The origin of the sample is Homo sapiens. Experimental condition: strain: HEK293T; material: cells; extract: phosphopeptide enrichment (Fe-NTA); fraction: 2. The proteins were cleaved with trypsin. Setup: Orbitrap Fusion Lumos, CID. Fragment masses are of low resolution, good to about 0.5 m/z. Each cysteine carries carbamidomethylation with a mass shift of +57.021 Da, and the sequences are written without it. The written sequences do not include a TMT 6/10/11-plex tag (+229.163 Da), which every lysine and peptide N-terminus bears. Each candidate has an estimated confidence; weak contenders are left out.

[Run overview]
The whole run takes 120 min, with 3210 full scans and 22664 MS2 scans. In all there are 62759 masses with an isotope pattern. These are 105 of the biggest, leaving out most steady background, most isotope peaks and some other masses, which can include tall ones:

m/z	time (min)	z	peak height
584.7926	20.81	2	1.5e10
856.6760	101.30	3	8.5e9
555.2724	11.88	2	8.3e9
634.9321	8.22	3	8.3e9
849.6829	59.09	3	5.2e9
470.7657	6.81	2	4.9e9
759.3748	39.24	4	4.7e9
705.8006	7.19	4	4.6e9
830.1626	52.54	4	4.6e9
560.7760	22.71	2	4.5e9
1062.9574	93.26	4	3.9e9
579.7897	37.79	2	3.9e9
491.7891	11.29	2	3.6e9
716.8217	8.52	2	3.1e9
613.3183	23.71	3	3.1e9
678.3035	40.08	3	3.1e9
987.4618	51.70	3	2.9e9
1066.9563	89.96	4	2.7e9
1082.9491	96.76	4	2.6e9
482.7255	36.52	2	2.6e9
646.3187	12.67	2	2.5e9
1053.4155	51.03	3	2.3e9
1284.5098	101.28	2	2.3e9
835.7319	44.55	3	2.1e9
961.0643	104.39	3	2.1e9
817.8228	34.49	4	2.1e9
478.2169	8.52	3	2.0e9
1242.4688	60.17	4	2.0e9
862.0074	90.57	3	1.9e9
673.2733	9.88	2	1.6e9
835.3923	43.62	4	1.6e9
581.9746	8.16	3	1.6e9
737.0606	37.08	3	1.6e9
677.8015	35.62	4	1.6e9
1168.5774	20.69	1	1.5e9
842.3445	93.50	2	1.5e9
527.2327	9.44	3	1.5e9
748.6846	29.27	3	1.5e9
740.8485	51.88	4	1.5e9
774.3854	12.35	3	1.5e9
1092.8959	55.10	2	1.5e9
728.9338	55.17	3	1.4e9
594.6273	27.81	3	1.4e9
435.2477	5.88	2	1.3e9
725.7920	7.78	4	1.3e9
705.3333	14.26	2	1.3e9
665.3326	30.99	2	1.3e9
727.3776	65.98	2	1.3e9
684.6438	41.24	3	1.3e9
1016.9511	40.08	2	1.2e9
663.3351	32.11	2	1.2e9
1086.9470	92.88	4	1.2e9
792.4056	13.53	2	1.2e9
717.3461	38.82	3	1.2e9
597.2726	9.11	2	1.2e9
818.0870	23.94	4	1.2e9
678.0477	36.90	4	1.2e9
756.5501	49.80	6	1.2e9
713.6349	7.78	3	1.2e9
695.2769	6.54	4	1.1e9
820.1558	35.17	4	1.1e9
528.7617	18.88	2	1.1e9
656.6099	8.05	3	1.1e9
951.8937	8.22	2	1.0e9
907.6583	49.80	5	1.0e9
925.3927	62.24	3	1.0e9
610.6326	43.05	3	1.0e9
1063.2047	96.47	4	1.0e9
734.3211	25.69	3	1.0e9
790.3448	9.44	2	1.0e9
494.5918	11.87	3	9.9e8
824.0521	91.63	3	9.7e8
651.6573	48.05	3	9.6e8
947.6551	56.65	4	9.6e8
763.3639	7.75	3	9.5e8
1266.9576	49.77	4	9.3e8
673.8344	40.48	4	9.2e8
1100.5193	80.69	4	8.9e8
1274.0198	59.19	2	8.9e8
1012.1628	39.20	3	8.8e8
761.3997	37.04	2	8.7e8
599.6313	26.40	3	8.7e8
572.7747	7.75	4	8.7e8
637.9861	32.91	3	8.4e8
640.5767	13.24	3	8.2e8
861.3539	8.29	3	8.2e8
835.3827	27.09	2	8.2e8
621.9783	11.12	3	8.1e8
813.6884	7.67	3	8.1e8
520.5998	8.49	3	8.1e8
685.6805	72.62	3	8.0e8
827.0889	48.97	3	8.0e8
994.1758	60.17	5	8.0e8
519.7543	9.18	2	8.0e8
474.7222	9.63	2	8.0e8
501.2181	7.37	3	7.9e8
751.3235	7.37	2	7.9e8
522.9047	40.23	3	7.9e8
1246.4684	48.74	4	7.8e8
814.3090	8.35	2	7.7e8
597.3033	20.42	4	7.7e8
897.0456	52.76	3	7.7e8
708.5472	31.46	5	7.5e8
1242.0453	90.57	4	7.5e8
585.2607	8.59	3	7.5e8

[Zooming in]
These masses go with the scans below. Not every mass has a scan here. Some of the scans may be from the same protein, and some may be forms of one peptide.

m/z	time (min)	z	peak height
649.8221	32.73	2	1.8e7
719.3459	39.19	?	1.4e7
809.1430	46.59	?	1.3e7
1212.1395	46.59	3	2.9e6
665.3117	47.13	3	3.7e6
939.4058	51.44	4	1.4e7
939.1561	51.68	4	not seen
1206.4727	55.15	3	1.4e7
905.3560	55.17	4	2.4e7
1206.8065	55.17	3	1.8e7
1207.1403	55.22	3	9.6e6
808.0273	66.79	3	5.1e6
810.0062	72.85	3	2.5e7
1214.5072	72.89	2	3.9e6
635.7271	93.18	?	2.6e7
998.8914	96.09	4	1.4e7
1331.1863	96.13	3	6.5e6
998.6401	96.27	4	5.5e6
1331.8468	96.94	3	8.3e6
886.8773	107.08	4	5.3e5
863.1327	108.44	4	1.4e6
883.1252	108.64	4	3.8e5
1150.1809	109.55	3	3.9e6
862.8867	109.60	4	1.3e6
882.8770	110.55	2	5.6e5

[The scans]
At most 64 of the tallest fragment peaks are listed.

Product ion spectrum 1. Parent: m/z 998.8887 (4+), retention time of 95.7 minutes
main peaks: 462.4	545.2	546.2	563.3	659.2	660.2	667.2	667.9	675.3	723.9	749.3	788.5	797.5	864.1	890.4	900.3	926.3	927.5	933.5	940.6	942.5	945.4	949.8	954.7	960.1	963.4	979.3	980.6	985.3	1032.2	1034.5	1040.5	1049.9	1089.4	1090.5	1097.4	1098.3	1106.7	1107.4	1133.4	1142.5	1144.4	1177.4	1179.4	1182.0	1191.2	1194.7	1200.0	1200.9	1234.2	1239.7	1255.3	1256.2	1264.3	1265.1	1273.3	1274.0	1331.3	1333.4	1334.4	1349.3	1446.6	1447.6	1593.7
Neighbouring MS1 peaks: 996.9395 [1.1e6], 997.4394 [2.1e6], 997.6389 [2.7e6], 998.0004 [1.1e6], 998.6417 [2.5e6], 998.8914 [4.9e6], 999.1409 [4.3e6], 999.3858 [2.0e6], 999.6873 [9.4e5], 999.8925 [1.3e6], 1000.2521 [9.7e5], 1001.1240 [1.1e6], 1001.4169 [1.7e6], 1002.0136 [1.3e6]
Peak labels:
- 462.4: y4
- 563.3: y5
- 749.3: y7
- 864.1: y8
- 979.3: y9
- 1179.4: y11
- 963.4: y17(2+)
- 1049.9: y19(2+)
- 1106.7: y20(2+)
- 1142.5: y21(2+)
- 1200.0: y22(2+)
- 1273.3: y23(2+)
- 659.2: b4
- 942.5: b7
- 1089.4: b8
- 1333.4: b10
- 1446.6: b11
- 1593.7: b12
- 675.3: y6-NH3
- 1133.4: y21-H2O(2+)
- 545.2: y5-H2O or b8(2+)
- 660.2: b4+i
- 1090.5: b8+i
- 1334.4: b10+i
- 1447.6: b11+i
Best hit: ENGEPDAFDELFDADGDGES(ph)YTEEADDGETGETR picked at isotope +1 [50%] or ENGEPDAFDELFDADGDGESYT(ph)EEADDGETGETR picked at isotope +1 [20%] or ENGEPDAFDELFDADGDGESY(ph)TEEADDGETGETR picked at isotope +1 [20%]
Too few site-determining ions to place the modification firmly.
Protein: Protein MCM10 homolog (MCM10, Q7L590)

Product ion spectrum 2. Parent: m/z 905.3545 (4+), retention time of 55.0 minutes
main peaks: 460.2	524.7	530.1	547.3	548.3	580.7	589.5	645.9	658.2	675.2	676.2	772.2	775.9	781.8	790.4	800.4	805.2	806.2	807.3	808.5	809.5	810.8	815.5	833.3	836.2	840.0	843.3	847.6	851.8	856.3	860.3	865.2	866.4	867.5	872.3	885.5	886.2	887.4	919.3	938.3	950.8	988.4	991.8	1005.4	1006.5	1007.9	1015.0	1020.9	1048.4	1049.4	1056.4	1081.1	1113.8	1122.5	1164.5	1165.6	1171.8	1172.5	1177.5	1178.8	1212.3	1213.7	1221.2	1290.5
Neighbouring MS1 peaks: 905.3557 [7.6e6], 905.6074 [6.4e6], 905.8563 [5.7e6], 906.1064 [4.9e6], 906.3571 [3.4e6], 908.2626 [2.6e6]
Peak labels:
- 807.3: y7
- 547.3: b3
- 805.2: b5
- 919.3: b6
- 1048.4: b7
- 1177.5: b8
- 1290.5: b9
- 860.3: y8-H2O
- 950.8: b14-H3PO4(2+)
- 1015.0: b15-H3PO4(2+)
- 1122.5: b17-H3PO4(2+)
- 658.2: b4-H2O or y6-H2O
- 676.2: y6 or b4
- 1171.8: b17(2+) or b18-H3PO4(2+)
- 1221.2: b18(2+) or y21(2+)
- 1049.4: b7+i
Best hit: ADMEENEEIS(ph)S(ph)DEEETNVTAQAMQSNN(deam)GR [35%] or ADMEENEEIS(ph)S(ph)DEEETNVTAQAMQSNNGR picked at isotope +1 [20%] or ADMEENEEIS(ph)S(ph)DEEETNVTAQAMQSN(deam)NGR [5%] or ADMEENEEISSDEEET(ph)NVT(ph)AQAMQSNNGR picked at isotope +1 [5%]
Protein: Importin-8 (IPO8, O15397), if the peptide is right

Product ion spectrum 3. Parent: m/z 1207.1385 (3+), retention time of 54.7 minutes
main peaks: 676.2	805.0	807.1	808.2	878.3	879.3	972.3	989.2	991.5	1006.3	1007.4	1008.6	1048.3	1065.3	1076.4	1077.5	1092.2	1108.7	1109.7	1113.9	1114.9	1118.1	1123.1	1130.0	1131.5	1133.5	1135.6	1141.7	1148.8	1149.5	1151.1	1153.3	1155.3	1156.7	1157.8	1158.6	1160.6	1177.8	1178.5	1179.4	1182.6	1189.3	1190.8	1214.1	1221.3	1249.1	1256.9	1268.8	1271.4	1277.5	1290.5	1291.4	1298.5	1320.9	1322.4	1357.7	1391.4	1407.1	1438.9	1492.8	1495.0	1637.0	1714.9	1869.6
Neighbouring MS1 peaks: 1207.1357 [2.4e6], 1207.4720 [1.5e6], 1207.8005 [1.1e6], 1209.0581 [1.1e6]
Peak labels:
- 807.1: y7
- 878.3: y8
- 1006.3: y9
- 1077.5: y10
- 1221.3: y21(2+)
- 1048.3: b7
- 1290.5: b9
- 1131.5: b17(2+)
- 1271.4: b19(2+)
- 1637.0: b26(2+)
- 1065.3: b16-H2O(2+)
- 676.2: y6 or b4
- 1357.7: b22-H3PO4(2+) or y12
- 808.2: y7+i
- 879.3: y8+i
- 1007.4: y9+i
- 1291.4: b9+i
Best hit: ADMEENEEISSDEEET(ph)NVT(ph)AQAMQSNN(deam)GR picked at isotope +1 [30%] or ADMEENEEISSDEEET(ph)NVT(ph)AQAMQSN(deam)NGR picked at isotope +1 [10%]
Protein: Importin-8 (IPO8, O15397), if the peptide is right

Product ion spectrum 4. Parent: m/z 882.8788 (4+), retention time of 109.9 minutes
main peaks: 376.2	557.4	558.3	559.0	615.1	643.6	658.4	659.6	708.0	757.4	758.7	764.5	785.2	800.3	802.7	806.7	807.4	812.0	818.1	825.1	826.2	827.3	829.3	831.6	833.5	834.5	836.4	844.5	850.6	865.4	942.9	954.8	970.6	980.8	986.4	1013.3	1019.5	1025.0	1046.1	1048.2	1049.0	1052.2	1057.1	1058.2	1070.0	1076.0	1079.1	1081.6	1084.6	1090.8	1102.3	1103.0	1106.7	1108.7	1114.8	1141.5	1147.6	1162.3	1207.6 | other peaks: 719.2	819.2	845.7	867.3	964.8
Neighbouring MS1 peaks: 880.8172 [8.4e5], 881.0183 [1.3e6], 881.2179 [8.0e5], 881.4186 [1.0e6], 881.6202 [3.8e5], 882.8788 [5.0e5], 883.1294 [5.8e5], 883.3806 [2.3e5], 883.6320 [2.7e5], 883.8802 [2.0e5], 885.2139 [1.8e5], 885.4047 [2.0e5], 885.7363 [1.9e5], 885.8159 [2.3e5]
Peak labels:
- 865.4: y8
- 557.4: b3
- 658.4: b4
Best hit: TIITVDQDLGELELNDES(ph)S(ph)DSDEEMTAVA [15%] or TIITVDQDLGELELNDES(ph)SDS(ph)DEEMTAVA [10%] or TIITVDQDLGELELNDESS(ph)DS(ph)DEEMTAVA [10%] or TIITVDQDLGELELNDES(ph)SDSDEEMT(ph)AVA [5%]
Too few site-determining ions to place the modification firmly.
Protein: Translation machinery-associated protein 16 (TMA16, Q96EY4), if the peptide is right

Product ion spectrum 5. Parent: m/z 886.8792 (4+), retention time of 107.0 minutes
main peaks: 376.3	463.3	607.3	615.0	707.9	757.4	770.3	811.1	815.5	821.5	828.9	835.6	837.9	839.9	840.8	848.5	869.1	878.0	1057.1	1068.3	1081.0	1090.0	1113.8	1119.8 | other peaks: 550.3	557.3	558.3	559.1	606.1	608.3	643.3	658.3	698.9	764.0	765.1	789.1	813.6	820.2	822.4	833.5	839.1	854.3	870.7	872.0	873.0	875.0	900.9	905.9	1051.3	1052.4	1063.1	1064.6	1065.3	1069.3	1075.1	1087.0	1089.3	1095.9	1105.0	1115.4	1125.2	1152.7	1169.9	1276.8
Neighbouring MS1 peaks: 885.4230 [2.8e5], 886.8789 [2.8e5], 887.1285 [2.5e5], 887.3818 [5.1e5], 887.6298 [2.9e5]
Peak labels:
- 557.3: b3
- 658.3: b4
- 757.4: b5
- 615.0: b9(2+)
- 707.9: b11(2+)
- 828.9: b13(2+)
- 1064.6: b17(2+)
- 1065.3: y10-H3PO4
Best hit: TIITVDQDLGELELNDES(ph)SDS(ph)DEEM(ox)TAVA [20%] or TIITVDQDLGELELNDESS(ph)DS(ph)DEEM(ox)TAVA [20%] or TIITVDQDLGELELNDES(ph)S(ph)DSDEEM(ox)TAVA [15%] or TIITVDQDLGELELNDES(ph)SDSDEEM(ox)T(ph)AVA [10%]
Too few site-determining ions to place the modification firmly.
Protein: Translation machinery-associated protein 16 (TMA16, Q96EY4), if the peptide is right

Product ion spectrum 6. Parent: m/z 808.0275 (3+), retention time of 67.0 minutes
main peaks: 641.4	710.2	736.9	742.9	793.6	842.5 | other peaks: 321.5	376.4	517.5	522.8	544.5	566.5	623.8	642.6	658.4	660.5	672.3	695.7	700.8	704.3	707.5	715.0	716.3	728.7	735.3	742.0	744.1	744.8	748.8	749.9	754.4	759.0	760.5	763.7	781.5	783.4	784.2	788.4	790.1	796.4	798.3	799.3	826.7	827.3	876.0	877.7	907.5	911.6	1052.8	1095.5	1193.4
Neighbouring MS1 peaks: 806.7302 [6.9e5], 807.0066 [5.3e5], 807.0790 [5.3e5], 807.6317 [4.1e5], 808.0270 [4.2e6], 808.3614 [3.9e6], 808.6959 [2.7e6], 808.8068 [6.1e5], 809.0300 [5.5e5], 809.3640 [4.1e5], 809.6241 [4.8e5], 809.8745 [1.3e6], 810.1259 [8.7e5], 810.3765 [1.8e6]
Peak labels:
- 641.4: y4
- 566.5: y8(2+)
- 763.7: y11(2+)
- 672.3: b4
- 710.2: y5-H3PO4
- 911.6: b7-H3PO4
- 842.5: b13-H3PO4(2+)
Best hit: VEVDGS(ph)LS(ph)DSHVS(ph)PPAK [90%]
Protein: ATPase family AAA domain-containing protein 2B (ATAD2B, Q9ULI0)

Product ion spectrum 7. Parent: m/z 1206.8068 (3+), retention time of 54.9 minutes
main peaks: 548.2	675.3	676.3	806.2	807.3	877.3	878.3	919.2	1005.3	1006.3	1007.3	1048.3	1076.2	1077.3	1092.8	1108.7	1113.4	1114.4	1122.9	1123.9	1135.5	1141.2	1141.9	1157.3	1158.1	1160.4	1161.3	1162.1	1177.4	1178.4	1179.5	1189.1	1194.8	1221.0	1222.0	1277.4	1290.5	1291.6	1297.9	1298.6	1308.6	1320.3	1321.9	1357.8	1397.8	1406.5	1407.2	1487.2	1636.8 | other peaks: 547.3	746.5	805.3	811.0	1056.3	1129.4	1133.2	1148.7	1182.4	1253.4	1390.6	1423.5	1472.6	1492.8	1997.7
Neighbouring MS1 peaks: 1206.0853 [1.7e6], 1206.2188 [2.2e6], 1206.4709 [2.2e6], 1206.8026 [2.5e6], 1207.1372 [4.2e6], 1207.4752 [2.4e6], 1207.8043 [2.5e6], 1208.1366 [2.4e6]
Peak labels:
- 548.2: y5
- 807.3: y7
- 878.3: y8
- 1006.3: y9
- 1077.3: y10
- 1178.4: y11
- 547.3: b3
- 805.3: b5
- 919.2: b6
- 1048.3: b7
- 1177.4: b8
- 1290.5: b9
- 1997.7: b14
- 1114.4: b16(2+)
- 1221.0: b18(2+)
- 1406.5: b22(2+)
- 1636.8: b26(2+)
- 1122.9: b17-H3PO4(2+)
- 1297.9: b20-H2O(2+)
- 1321.9: b21-H3PO4(2+)
- 1487.2: b24-H3PO4(2+)
- 676.3: y6 or b4
- 1160.4: b8-NH3 or y11-H2O
- 1423.5: b23-H3PO4(2+) or y25-H3PO4(2+)
- 1007.3: y9+i
- 1179.5: y11+i
- 1291.6: b9+i
Best hit: ADMEENEEIS(ph)S(ph)DEEETNVTAQAMQSNN(deam)GR [40%] or ADMEENEEIS(ph)S(ph)DEEETNVTAQAMQSNNGR picked at isotope +1 [30%] or ADMEENEEIS(ph)S(ph)DEEETNVTAQAMQSN(deam)NGR [5%]
The 1 Da shift has two readings: isotope or deamidation.
Protein: Importin-8 (IPO8, O15397), if the peptide is right

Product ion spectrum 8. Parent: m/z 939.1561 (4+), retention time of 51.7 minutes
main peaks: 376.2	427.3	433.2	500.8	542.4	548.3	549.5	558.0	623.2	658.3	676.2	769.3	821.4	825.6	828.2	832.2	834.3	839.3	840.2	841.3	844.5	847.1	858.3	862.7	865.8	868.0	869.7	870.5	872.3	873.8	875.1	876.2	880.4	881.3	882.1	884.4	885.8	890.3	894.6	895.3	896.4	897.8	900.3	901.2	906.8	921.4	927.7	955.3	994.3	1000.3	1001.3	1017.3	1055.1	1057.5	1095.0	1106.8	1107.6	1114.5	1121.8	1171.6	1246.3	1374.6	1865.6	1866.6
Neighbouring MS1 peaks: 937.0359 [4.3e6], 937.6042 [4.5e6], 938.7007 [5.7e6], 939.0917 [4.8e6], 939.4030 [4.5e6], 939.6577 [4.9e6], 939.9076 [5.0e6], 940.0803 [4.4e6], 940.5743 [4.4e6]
Peak labels:
- 376.2: y1
- 433.2: y2
- 548.3: y3
- 676.2: y4
- 839.3: y5
- 880.4: y15(2+)
- 994.3: y17(2+)
- 1106.8: y19(2+)
- 872.3: b6
- 1000.3: b7
- 500.8: b7(2+)
- 1057.5: b8
- 1374.6: b11
- 1865.6: b15
- 884.4: b15-H3PO4(2+)
- 1171.6: b21-H3PO4(2+)
- 549.5: y3+i
- 840.2: y5+i
- 1001.3: b7+i
- 1866.6: b15+i
Best hit: LAQDSQQGGMES(ph)PQVEADSGDGDSSEYQDGK [95%]
Protein: DNA (cytosine-5)-methyltransferase 3B (DNMT3B, Q9UBC3)

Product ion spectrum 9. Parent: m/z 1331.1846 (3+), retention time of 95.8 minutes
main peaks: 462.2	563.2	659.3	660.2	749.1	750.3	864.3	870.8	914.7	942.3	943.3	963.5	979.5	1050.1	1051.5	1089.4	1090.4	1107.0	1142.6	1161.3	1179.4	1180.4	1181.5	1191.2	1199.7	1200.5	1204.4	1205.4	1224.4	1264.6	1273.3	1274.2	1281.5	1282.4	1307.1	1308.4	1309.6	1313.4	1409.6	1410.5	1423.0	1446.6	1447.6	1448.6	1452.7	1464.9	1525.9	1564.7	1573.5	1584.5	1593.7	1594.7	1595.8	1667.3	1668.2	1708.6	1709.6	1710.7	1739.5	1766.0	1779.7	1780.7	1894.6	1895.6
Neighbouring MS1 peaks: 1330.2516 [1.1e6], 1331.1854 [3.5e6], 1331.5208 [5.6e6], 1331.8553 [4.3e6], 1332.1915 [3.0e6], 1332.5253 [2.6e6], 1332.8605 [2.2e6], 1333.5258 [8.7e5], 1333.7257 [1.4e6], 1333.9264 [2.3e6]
Peak labels:
- 462.2: y4
- 563.2: y5
- 749.1: y7
- 864.3: y8
- 979.5: y9
- 1050.1: y10
- 1179.4: y11
- 1308.4: y12
- 1409.6: y13
- 1739.5: y15
- 963.5: y17(2+)
- 1107.0: y20(2+)
- 1142.6: y21(2+)
- 1199.7: y22(2+)
- 1273.3: y23(2+)
- 1525.9: y27(2+)
- 1667.3: y30(2+)
- 659.3: b4
- 942.3: b7
- 1089.4: b8
- 1204.4: b9
- 1446.6: b11
- 1593.7: b12
- 1708.6: b13
- 1779.7: b14
- 1894.6: b15
- 1564.7: b26(2+)
- 1766.0: b30(2+)
- 1224.4: y23-H3PO4(2+)
- 1423.0: b24-H3PO4(2+)
- 1573.5: b27-H3PO4(2+)
- 1161.3: b20-H3PO4(2+) or y11-H2O
- 660.2: b4+i
- 750.3: y7+i
- 943.3: b7+i
- 1090.4: b8+i
- 1180.4: y11+i
- 1205.4: b9+i
- 1410.5: y13+i
- 1447.6: b11+i
- 1594.7: b12+i
- 1709.6: b13+i
- 1780.7: b14+i
- 1895.6: b15+i
Best hit: ENGEPDAFDELFDADGDGES(ph)YTEEADDGETGETR [90%] or ENGEPDAFDELFDADGDGESYT(ph)EEADDGETGETR [5%]
Too few site-determining ions to place the modification firmly.
Protein: Protein MCM10 homolog (MCM10, Q7L590)

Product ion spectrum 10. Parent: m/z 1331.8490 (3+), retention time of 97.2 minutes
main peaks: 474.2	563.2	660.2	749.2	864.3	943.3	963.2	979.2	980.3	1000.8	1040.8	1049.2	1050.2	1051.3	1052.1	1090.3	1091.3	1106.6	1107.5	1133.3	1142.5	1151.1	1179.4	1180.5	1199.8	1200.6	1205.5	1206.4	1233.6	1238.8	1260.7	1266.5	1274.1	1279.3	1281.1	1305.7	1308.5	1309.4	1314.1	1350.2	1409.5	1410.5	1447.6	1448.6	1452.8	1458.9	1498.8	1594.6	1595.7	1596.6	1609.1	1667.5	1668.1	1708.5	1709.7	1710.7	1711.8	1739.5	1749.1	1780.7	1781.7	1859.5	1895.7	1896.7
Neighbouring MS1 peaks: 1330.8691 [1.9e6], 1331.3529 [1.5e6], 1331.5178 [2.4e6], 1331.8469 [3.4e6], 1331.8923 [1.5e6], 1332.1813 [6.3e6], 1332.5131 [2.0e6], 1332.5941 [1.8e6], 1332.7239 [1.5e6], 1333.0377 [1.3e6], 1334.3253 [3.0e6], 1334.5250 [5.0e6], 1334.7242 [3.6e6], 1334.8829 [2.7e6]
Peak labels:
- 563.2: y5
- 749.2: y7
- 864.3: y8
- 979.2: y9
- 1050.2: y10
- 1179.4: y11
- 1308.5: y12
- 1409.5: y13
- 1739.5: y15
- 963.2: y17(2+)
- 1049.2: y19(2+)
- 1106.6: y20(2+)
- 1142.5: y21(2+)
- 1199.8: y22(2+)
- 1667.5: y30(2+)
- 474.2: b2
- 660.2: b4
- 943.3: b7
- 1090.3: b8
- 1205.5: b9
- 1447.6: b11
- 1594.6: b12
- 1709.7: b13
- 1780.7: b14
- 1895.7: b15
- 1859.5: b32(2+)
- 1133.3: y21-H2O(2+)
- 1151.1: y22-H3PO4(2+)
- 1281.1: y24-H3PO4(2+)
- 1458.9: b25-H3PO4(2+)
- 980.3: y9+i
- 1051.3: y10+i
- 1091.3: b8+i
- 1180.5: y11+i
- 1309.4: y12+i
- 1410.5: y13+i
- 1448.6: b11+i
- 1595.7: b12+i
- 1710.7: b13+i
- 1781.7: b14+i
- 1896.7: b15+i
Best hit: EN(deam)GEPDAFDELFDADGDGES(ph)YTEEADDGETGETR picked at isotope +1 [90%]
Protein: Protein MCM10 homolog (MCM10, Q7L590)

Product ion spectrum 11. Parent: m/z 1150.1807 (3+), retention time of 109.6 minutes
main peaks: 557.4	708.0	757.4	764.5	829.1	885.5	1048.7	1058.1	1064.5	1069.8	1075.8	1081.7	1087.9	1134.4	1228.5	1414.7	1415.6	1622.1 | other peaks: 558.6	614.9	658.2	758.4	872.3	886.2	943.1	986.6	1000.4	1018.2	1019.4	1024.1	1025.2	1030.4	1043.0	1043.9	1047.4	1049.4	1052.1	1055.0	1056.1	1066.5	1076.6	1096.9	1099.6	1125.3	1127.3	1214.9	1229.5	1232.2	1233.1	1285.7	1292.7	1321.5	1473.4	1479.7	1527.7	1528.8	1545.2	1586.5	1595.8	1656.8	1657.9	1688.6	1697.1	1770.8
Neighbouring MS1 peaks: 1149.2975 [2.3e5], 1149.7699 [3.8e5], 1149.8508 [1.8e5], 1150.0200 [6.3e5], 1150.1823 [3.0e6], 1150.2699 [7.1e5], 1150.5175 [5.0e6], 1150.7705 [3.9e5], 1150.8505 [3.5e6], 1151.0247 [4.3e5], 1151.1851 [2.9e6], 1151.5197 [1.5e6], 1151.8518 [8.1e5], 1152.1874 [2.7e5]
Peak labels:
- 1321.5: y12
- 557.4: b3
- 658.2: b4
- 757.4: b5
- 872.3: b6
- 1000.4: b7
- 1228.5: b9
- 1285.7: b10
- 708.0: b11(2+)
- 1527.7: b12
- 764.5: b12(2+)
- 1656.8: b13
- 829.1: b13(2+)
- 885.5: b14(2+)
- 1064.5: b17(2+)
- 1292.7: b21(2+)
- 1049.4: y10-H3PO4
- 1414.7: b11 or b23(2+)
- 1622.1: b27-H2O(2+) or b27-NH3(2+)
- 758.4: b5+i
- 1229.5: b9+i
- 1528.8: b12+i
- 1657.9: b13+i
Best hit: TIITVDQDLGELELNDESSDS(ph)DEEMTAVA [35%] or TIITVDQDLGELELNDESSDSDEEMT(ph)AVA [25%] or TIITVDQDLGELELNDESS(ph)DSDEEMTAVA [15%] or TIITVDQDLGELELNDES(ph)SDSDEEMTAVA [15%]
Too few site-determining ions to place the modification firmly.
Protein: Translation machinery-associated protein 16 (TMA16, Q96EY4)

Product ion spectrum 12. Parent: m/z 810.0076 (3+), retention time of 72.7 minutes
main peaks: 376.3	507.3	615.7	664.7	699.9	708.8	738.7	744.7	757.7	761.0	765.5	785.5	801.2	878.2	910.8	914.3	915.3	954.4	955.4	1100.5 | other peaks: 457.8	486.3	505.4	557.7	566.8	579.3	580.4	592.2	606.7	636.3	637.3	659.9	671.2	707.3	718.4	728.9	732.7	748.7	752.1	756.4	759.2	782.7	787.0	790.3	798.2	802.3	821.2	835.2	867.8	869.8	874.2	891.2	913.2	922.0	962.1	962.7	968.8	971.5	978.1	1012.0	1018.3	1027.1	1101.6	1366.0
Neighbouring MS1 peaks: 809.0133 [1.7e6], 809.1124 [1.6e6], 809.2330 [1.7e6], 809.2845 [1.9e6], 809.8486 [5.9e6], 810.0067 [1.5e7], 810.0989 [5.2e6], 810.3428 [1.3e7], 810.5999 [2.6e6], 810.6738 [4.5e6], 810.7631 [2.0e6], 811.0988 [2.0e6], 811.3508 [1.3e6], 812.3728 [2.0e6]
Peak labels:
- 376.3: y1
- 505.4: y2
- 592.2: y3
- 707.3: y4
- 874.2: y5
- 636.3: y8(2+)
- 664.7: y9(2+)
- 757.7: y11(2+)
- 801.2: b5
- 914.3: b6
- 971.5: b7
- 1100.5: b8
- 579.3: b9(2+)
- 891.2: y6-H3PO4
- 615.7: y9-H3PO4(2+)
- 708.8: y11-H3PO4(2+)
- 748.7: y11-H2O(2+)
- 765.5: y12-H3PO4(2+)
- 728.9: b12-H3PO4(2+)
- 869.8: b14-H3PO4(2+)
- 913.2: b15-H3PO4(2+)
- 978.1: b16-H3PO4(2+)
- 802.3: b5+i
- 915.3: b6+i
- 1101.6: b8+i
Best hit: EVDDILGEGS(ph)DDS(ph)DSEK [95%]
Protein: RNA polymerase II subunit A C-terminal domain phosphatase (CTDP1, Q9Y5B0)

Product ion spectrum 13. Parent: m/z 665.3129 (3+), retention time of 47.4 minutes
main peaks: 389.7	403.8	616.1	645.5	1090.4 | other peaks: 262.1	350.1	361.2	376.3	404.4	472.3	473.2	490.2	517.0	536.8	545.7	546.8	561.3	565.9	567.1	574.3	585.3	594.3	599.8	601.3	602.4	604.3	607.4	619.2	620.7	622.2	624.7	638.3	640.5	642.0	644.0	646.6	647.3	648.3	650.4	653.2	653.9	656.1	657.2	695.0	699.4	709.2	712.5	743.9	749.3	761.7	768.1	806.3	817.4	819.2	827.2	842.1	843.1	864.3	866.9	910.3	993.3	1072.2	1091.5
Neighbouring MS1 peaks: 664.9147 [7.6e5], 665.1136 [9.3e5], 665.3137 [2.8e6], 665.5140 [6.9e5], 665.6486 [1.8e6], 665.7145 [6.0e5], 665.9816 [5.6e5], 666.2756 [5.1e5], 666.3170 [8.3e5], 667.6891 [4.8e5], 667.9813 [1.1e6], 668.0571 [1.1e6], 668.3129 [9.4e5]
Peak labels:
- 490.2: y4
- 561.3: y5
- 648.3: y6
- 749.3: y7
- 864.3: y8
- 1090.4: y10
- 594.3: y11(2+)
- 761.7: y14(2+)
- 640.5: b4
- 866.9: b14(2+)
- 585.3: y11-H2O(2+)
- 403.8: b6-H3PO4(2+)
- 517.0: b8-H3PO4(2+)
- 574.3: b9-H3PO4(2+)
- 743.9: b12-H2O(2+)
- 1091.5: y10+i
Best hit: LEPAS(ph)PPEDTSAEVSR [99%]
Protein: General transcription factor II-I repeat domain-containing protein 1 (GTF2IRD1, Q9UHL9)

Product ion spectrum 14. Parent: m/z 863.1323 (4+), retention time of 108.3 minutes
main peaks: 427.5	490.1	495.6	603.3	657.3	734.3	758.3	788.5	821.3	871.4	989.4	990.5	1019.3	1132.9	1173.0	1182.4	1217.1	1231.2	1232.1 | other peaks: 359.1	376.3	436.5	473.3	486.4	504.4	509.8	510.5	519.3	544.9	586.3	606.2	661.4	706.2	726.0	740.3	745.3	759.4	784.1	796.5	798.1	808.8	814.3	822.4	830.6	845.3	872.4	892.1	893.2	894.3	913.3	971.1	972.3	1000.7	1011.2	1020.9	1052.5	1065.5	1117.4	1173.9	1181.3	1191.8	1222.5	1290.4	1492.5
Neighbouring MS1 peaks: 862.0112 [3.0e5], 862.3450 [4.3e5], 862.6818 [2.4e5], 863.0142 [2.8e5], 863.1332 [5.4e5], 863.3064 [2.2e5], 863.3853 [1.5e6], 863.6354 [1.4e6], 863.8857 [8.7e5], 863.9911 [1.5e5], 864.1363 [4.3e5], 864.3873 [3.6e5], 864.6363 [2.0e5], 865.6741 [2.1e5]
Peak labels:
- 519.3: y4
- 606.2: y5
- 734.3: y6
- 821.3: y7
- 989.4: y9
- 495.6: y9(2+)
- 544.9: y10(2+)
- 359.1: b1
- 473.3: b2
- 586.3: b3
- 657.3: b4
- 758.3: b5
- 871.4: b6
- 1052.5: b16(2+)
- 1231.2: b19(2+)
- 972.3: y9-NH3
- 740.3: b5-H2O
- 1132.9: b18-H3PO4(2+)
- 1182.4: b19-H3PO4(2+)
- 1173.0: b18-H2O(2+) or b18-NH3(2+)
- 759.4: b5+i
- 822.4: y7+i
- 872.4: b6+i
- 990.5: y9+i
Best hit: ENLATLFGDMEDLT(ph)DEEEVPASQSTENR [99%]
Protein: Protein MCM10 homolog (MCM10, Q7L590)

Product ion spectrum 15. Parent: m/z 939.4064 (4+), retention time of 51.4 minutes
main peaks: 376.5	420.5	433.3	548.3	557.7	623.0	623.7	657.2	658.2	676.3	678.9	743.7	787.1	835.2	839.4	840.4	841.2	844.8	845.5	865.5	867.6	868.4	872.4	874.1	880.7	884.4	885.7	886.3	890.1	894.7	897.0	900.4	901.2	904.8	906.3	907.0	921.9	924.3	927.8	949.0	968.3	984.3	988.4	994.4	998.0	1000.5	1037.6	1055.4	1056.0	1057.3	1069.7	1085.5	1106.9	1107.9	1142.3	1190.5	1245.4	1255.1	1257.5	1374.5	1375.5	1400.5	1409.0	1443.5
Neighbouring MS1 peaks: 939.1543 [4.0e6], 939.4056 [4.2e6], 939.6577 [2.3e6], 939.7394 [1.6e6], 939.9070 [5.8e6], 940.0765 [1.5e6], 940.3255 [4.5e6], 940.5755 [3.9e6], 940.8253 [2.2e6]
Peak labels:
- 433.3: y2
- 548.3: y3
- 676.3: y4
- 839.4: y5
- 968.3: y6
- 1055.4: y7
- 1142.3: y8
- 743.7: y12(2+)
- 844.8: y14(2+)
- 880.7: y15(2+)
- 994.4: y17(2+)
- 1106.9: y19(2+)
- 1190.5: y20(2+)
- 1255.1: y21(2+)
- 872.4: b6
- 1000.5: b7
- 1245.4: b10
- 1374.5: b11
- 998.0: b16(2+)
- 1443.5: b12-H3PO4
- 884.4: b15-H3PO4(2+)
- 924.3: b15-H2O(2+)
- 949.0: b16-H3PO4(2+)
- 1085.5: b19-H3PO4(2+)
- 1409.0: b26-H3PO4(2+)
- 1257.5: y9 or b23-H3PO4(2+)
- 840.4: y5+i
- 1375.5: b11+i
Best hit: LAQDSQQGGMES(ph)PQVEADSGDGDSSEYQDGK picked at isotope +1 [99%]
Protein: DNA (cytosine-5)-methyltransferase 3B (DNMT3B, Q9UBC3)

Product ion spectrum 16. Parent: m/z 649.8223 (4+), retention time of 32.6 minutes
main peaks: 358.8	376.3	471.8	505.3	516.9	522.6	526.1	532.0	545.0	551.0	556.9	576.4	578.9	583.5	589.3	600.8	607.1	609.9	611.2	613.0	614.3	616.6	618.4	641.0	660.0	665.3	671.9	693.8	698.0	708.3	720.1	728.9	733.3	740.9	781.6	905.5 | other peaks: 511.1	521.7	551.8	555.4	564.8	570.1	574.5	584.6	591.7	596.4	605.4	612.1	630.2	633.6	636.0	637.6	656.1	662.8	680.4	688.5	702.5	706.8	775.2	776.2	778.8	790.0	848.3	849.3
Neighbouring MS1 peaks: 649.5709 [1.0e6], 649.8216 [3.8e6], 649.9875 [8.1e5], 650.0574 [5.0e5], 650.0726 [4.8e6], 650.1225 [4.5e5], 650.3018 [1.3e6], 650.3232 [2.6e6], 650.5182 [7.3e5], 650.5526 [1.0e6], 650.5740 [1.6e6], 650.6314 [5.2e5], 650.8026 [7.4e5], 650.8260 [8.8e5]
Peak labels:
- 376.3: y1
- 505.3: y2
- 618.4: y3
- 733.3: y4
- 905.5: y6
- 578.9: y8(2+)
- 358.8: b2(2+)
- 778.8: y12-H3PO4(2+)
- 556.9: b6-H3PO4(2+)
- 671.9: b8-H3PO4(2+)
- 688.5: a2
- 589.3: b12-H3PO4(3+) or y13-H2O(3+)
Best hit: EKPETS(ph)TENHGDDLEK [80%] or EKPET(ph)STENHGDDLEK [15%]
Too few site-determining ions to place the modification firmly.
Protein: ATPase family AAA domain-containing protein 2B (ATAD2B, Q9ULI0)

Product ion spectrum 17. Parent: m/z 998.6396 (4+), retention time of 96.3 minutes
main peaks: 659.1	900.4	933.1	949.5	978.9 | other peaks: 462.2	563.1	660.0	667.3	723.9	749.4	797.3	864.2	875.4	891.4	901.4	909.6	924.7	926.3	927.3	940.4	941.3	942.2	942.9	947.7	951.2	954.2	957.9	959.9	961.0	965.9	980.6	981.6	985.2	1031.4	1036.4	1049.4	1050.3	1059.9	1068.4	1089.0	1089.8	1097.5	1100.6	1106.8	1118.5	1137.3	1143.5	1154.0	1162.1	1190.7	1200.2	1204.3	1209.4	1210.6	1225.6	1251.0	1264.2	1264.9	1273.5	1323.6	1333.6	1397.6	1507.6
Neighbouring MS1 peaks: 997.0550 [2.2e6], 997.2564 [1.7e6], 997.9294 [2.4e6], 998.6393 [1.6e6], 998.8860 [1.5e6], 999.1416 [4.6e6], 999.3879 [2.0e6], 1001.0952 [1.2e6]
The same neutral mass as scan 9, at another charge. Shared peaks include scan 9's b4, b7, b9, y5, y8, y10 and y20(2+).
Peak labels:
- 563.1: y5
- 864.2: y8
- 978.9: y9
- 1050.3: y10
- 1049.4: y19(2+)
- 1106.8: y20(2+)
- 659.1: b4
- 942.2: b7
- 1204.3: b9
- 723.9: b11(2+)
- 660.0: b4+i
Best hit: ENGEPDAFDELFDADGDGES(ph)YTEEADDGETGETR [50%] or ENGEPDAFDELFDADGDGESY(ph)TEEADDGETGETR [20%] or ENGEPDAFDELFDADGDGESYT(ph)EEADDGETGETR [15%]
Too few site-determining ions to place the modification firmly.
Protein: Protein MCM10 homolog (MCM10, Q7L590)

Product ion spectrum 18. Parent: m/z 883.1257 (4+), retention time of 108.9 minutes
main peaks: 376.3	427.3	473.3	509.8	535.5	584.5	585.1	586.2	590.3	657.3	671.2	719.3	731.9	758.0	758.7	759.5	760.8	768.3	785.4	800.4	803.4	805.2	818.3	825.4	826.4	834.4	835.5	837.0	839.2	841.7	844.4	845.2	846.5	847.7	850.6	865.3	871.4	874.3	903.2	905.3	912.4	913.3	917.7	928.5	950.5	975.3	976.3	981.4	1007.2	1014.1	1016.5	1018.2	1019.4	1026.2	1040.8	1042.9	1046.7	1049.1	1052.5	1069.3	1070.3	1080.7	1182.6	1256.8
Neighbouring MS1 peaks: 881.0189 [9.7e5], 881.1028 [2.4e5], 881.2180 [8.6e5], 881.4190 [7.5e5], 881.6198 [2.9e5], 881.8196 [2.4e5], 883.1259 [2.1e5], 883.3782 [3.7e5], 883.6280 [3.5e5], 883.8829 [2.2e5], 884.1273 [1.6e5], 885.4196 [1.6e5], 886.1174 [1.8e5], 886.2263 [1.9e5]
Peak labels:
- 1069.3: y9
- 1040.8: y17(2+)
- 1256.8: y21(2+)
- 473.3: b2
- 586.2: b3
- 657.3: b4
- 871.4: b6
- 1052.5: b16(2+)
- 803.4: y7-H3PO4
- 874.3: y8-H3PO4
- 1070.3: y9+i
Best hit: ENLATLFGDMEDLT(ph)DEEEVPASQS(ph)TENR [45%] or ENLATLFGDMEDLT(ph)DEEEVPASQST(ph)ENR [20%] or ENLATLFGDMEDLT(ph)DEEEVPAS(ph)QSTENR [15%]
Too few site-determining ions to place the modification firmly.
Protein: Protein MCM10 homolog (MCM10, Q7L590), if the peptide is right

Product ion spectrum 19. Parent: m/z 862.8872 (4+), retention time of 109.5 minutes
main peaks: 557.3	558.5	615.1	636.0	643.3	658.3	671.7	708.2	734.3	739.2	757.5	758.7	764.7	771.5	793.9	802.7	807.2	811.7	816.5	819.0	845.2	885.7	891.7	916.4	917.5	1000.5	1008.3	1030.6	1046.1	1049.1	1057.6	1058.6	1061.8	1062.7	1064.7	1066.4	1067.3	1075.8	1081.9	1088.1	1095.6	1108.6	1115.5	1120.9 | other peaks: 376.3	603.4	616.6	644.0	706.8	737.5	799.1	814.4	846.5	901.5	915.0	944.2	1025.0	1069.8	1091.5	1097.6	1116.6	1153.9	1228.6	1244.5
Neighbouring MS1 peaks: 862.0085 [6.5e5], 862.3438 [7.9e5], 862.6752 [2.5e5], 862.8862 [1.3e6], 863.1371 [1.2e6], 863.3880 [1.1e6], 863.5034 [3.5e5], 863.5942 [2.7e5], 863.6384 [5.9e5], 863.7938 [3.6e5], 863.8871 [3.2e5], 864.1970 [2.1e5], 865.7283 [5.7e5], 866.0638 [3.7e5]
Peak labels:
- 557.3: b3
- 658.3: b4
- 757.5: b5
- 1000.5: b7
- 1115.5: b8
- 558.5: b8(2+)
- 1228.6: b9
- 885.7: b14(2+)
- 1064.7: b17(2+)
- 1097.6: b8-H2O
- 758.7: b5+i
- 1116.6: b8+i
Best hit: TIITVDQDLGELELNDESSDS(ph)DEEMTAVA [25%] or TIITVDQDLGELELNDESS(ph)DSDEEMTAVA [25%] or TIITVDQDLGELELNDES(ph)SDSDEEMTAVA [20%] or TIITVDQDLGELELNDESSDSDEEMT(ph)AVA [15%]
Too few site-determining ions to place the modification firmly.
Protein: Translation machinery-associated protein 16 (TMA16, Q96EY4)

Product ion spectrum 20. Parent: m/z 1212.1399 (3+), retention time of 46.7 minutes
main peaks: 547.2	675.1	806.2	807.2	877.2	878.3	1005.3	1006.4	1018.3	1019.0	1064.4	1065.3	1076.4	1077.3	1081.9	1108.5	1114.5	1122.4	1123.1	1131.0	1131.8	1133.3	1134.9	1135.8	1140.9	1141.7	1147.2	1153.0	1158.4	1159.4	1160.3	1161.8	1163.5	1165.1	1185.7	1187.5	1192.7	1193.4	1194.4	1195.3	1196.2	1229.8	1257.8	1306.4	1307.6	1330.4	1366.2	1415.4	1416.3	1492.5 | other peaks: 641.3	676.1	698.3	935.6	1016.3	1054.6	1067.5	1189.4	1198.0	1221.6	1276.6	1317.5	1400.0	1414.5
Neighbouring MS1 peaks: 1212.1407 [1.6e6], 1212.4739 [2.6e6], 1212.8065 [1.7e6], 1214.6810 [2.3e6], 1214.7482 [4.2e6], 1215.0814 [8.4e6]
Peak labels:
- 547.2: y5
- 675.1: y6
- 806.2: y7
- 877.2: y8
- 1005.3: y9
- 1076.4: y10
- 1276.6: y12
- 1064.4: b7
- 1193.4: b8
- 1306.4: b9
- 1122.4: b16(2+)
- 1414.5: b22(2+)
- 807.2: y7+i
- 878.3: y8+i
- 1006.4: y9+i
- 1065.3: b7+i
- 1077.3: y10+i
Best hit: ADM(ox)EENEEIS(ph)S(ph)DEEETNVTAQAMQSNNGR picked at isotope +1 [50%] or ADM(ox)EENEEIS(ph)S(ph)DEEETN(deam)VTAQAMQSNNGR [15%] or ADM(ox)EENEEISS(ph)DEEET(ph)NVTAQAMQSNNGR picked at isotope +1 [10%] or ADM(ox)EENEEIS(ph)SDEEET(ph)NVTAQAMQSNNGR picked at isotope +1 [5%]
Protein: Importin-8 (IPO8, O15397), if the peptide is right

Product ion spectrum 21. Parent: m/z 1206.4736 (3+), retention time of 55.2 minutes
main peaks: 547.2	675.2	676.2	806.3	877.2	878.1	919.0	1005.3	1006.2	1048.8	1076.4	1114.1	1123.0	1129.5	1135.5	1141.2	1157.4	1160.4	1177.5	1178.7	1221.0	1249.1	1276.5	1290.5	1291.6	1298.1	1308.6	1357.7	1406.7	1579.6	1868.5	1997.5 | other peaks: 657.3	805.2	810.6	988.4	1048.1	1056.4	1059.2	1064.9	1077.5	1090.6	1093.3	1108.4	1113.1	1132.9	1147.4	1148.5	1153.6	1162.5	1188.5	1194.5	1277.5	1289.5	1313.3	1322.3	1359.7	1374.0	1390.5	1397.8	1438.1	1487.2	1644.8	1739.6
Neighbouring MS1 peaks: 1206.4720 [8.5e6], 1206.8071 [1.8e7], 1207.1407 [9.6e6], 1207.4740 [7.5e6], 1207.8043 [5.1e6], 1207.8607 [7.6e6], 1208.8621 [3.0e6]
Peak labels:
- 675.2: y6
- 806.3: y7
- 877.2: y8
- 1005.3: y9
- 1076.4: y10
- 1177.5: y11
- 1276.5: y12
- 1390.5: y13
- 805.2: b5
- 1290.5: b9
- 1739.6: b12
- 1868.5: b13
- 1997.5: b14
- 1406.7: b22(2+)
- 1579.6: b25(2+)
- 657.3: y6-H2O
- 1162.5: b17-H2O(2+)
- 1298.1: b20-H2O(2+)
- 1322.3: b21-H3PO4(2+)
- 1357.7: b22-H3PO4(2+)
- 1644.8: b27-H3PO4(2+)
- 547.2: y5 or b3
- 988.4: y9-NH3 or y18-H2O(2+)
- 1160.4: b8-NH3 or y11-NH3
- 1221.0: y21(2+) or b18(2+)
- 1487.2: b24-H3PO4(2+) or y26-H3PO4(2+)
- 878.1: y8+i
- 1006.2: y9+i
- 1077.5: y10+i
- 1277.5: y12+i
- 1291.6: b9+i
Best hit: ADMEENEEIS(ph)S(ph)DEEETNVTAQAMQSNNGR [80%] or ADMEENEEISS(ph)DEEET(ph)NVTAQAMQSNNGR [10%]
Too few site-determining ions to place the modification firmly.
Protein: Importin-8 (IPO8, O15397)

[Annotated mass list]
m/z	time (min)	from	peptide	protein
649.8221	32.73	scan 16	EKPETS(ph)TENHGDDLEK (site uncertain)	ATAD2B
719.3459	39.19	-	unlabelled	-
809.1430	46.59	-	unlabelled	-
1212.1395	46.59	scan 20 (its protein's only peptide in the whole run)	ADM(ox)EENEEIS(ph)S(ph)DEEETNVTAQAMQSNNGR picked at isotope +1 (only a guess)	IPO8, if the peptide is right (rests on one peptide)
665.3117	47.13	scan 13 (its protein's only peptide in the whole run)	LEPAS(ph)PPEDTSAEVSR	GTF2IRD1 (rests on one peptide)
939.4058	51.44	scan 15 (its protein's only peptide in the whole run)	LAQDSQQGGMES(ph)PQVEADSGDGDSSEYQDGK picked at isotope +1	DNMT3B (rests on one peptide)
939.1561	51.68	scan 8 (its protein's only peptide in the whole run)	LAQDSQQGGMES(ph)PQVEADSGDGDSSEYQDGK	DNMT3B (rests on one peptide)
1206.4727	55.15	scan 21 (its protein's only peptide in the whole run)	ADMEENEEIS(ph)S(ph)DEEETNVTAQAMQSNNGR (site uncertain)	IPO8 (rests on one peptide)
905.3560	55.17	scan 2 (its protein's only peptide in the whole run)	ADMEENEEIS(ph)S(ph)DEEETNVTAQAMQSNN(deam)GR (only a guess)	IPO8, if the peptide is right (rests on one peptide)
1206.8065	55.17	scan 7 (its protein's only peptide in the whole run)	ADMEENEEIS(ph)S(ph)DEEETNVTAQAMQSNN(deam)GR (only a guess)	IPO8, if the peptide is right (rests on one peptide)
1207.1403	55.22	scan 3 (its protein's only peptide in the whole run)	ADMEENEEISSDEEET(ph)NVT(ph)AQAMQSNN(deam)GR picked at isotope +1 (only a guess)	IPO8, if the peptide is right (rests on one peptide)
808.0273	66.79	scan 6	VEVDGS(ph)LS(ph)DSHVS(ph)PPAK	ATAD2B
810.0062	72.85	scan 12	EVDDILGEGS(ph)DDS(ph)DSEK	CTDP1
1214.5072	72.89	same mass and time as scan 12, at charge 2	EVDDILGEGS(ph)DDS(ph)DSEK	CTDP1
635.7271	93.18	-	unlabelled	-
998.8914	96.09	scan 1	ENGEPDAFDELFDADGDGES(ph)YTEEADDGETGETR picked at isotope +1 (site uncertain)	MCM10
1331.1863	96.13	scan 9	ENGEPDAFDELFDADGDGES(ph)YTEEADDGETGETR (site uncertain)	MCM10
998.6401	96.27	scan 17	ENGEPDAFDELFDADGDGES(ph)YTEEADDGETGETR (site uncertain)	MCM10
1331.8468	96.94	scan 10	EN(deam)GEPDAFDELFDADGDGES(ph)YTEEADDGETGETR picked at isotope +1	MCM10
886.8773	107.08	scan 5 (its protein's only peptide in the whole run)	TIITVDQDLGELELNDES(ph)SDS(ph)DEEM(ox)TAVA (only a guess)	TMA16, if the peptide is right (rests on one peptide)
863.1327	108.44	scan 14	ENLATLFGDMEDLT(ph)DEEEVPASQSTENR	MCM10
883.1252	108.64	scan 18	ENLATLFGDMEDLT(ph)DEEEVPASQS(ph)TENR (only a guess)	MCM10, if the peptide is right
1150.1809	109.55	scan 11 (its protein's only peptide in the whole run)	TIITVDQDLGELELNDESSDS(ph)DEEMTAVA (site uncertain)	TMA16 (rests on one peptide)
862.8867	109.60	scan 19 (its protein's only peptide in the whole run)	TIITVDQDLGELELNDESSDS(ph)DEEMTAVA (site uncertain)	TMA16 (rests on one peptide)
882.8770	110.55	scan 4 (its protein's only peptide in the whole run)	TIITVDQDLGELELNDES(ph)S(ph)DSDEEMTAVA (only a guess)	TMA16, if the peptide is right (rests on one peptide)

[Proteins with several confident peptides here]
- Scans 1, 9, 10, 14 and 17: 2 peptides of Protein MCM10 homolog (MCM10, Q7L590). These scans cover residues 35-68 and 72-99 of its 875 residues. Scan 18 may belong here too.
- Scans 6 and 16: 2 peptides of ATPase family AAA domain-containing protein 2B (ATAD2B, Q9ULI0). These scans cover residues 74-90 and 1316-1331 of its 1458 residues.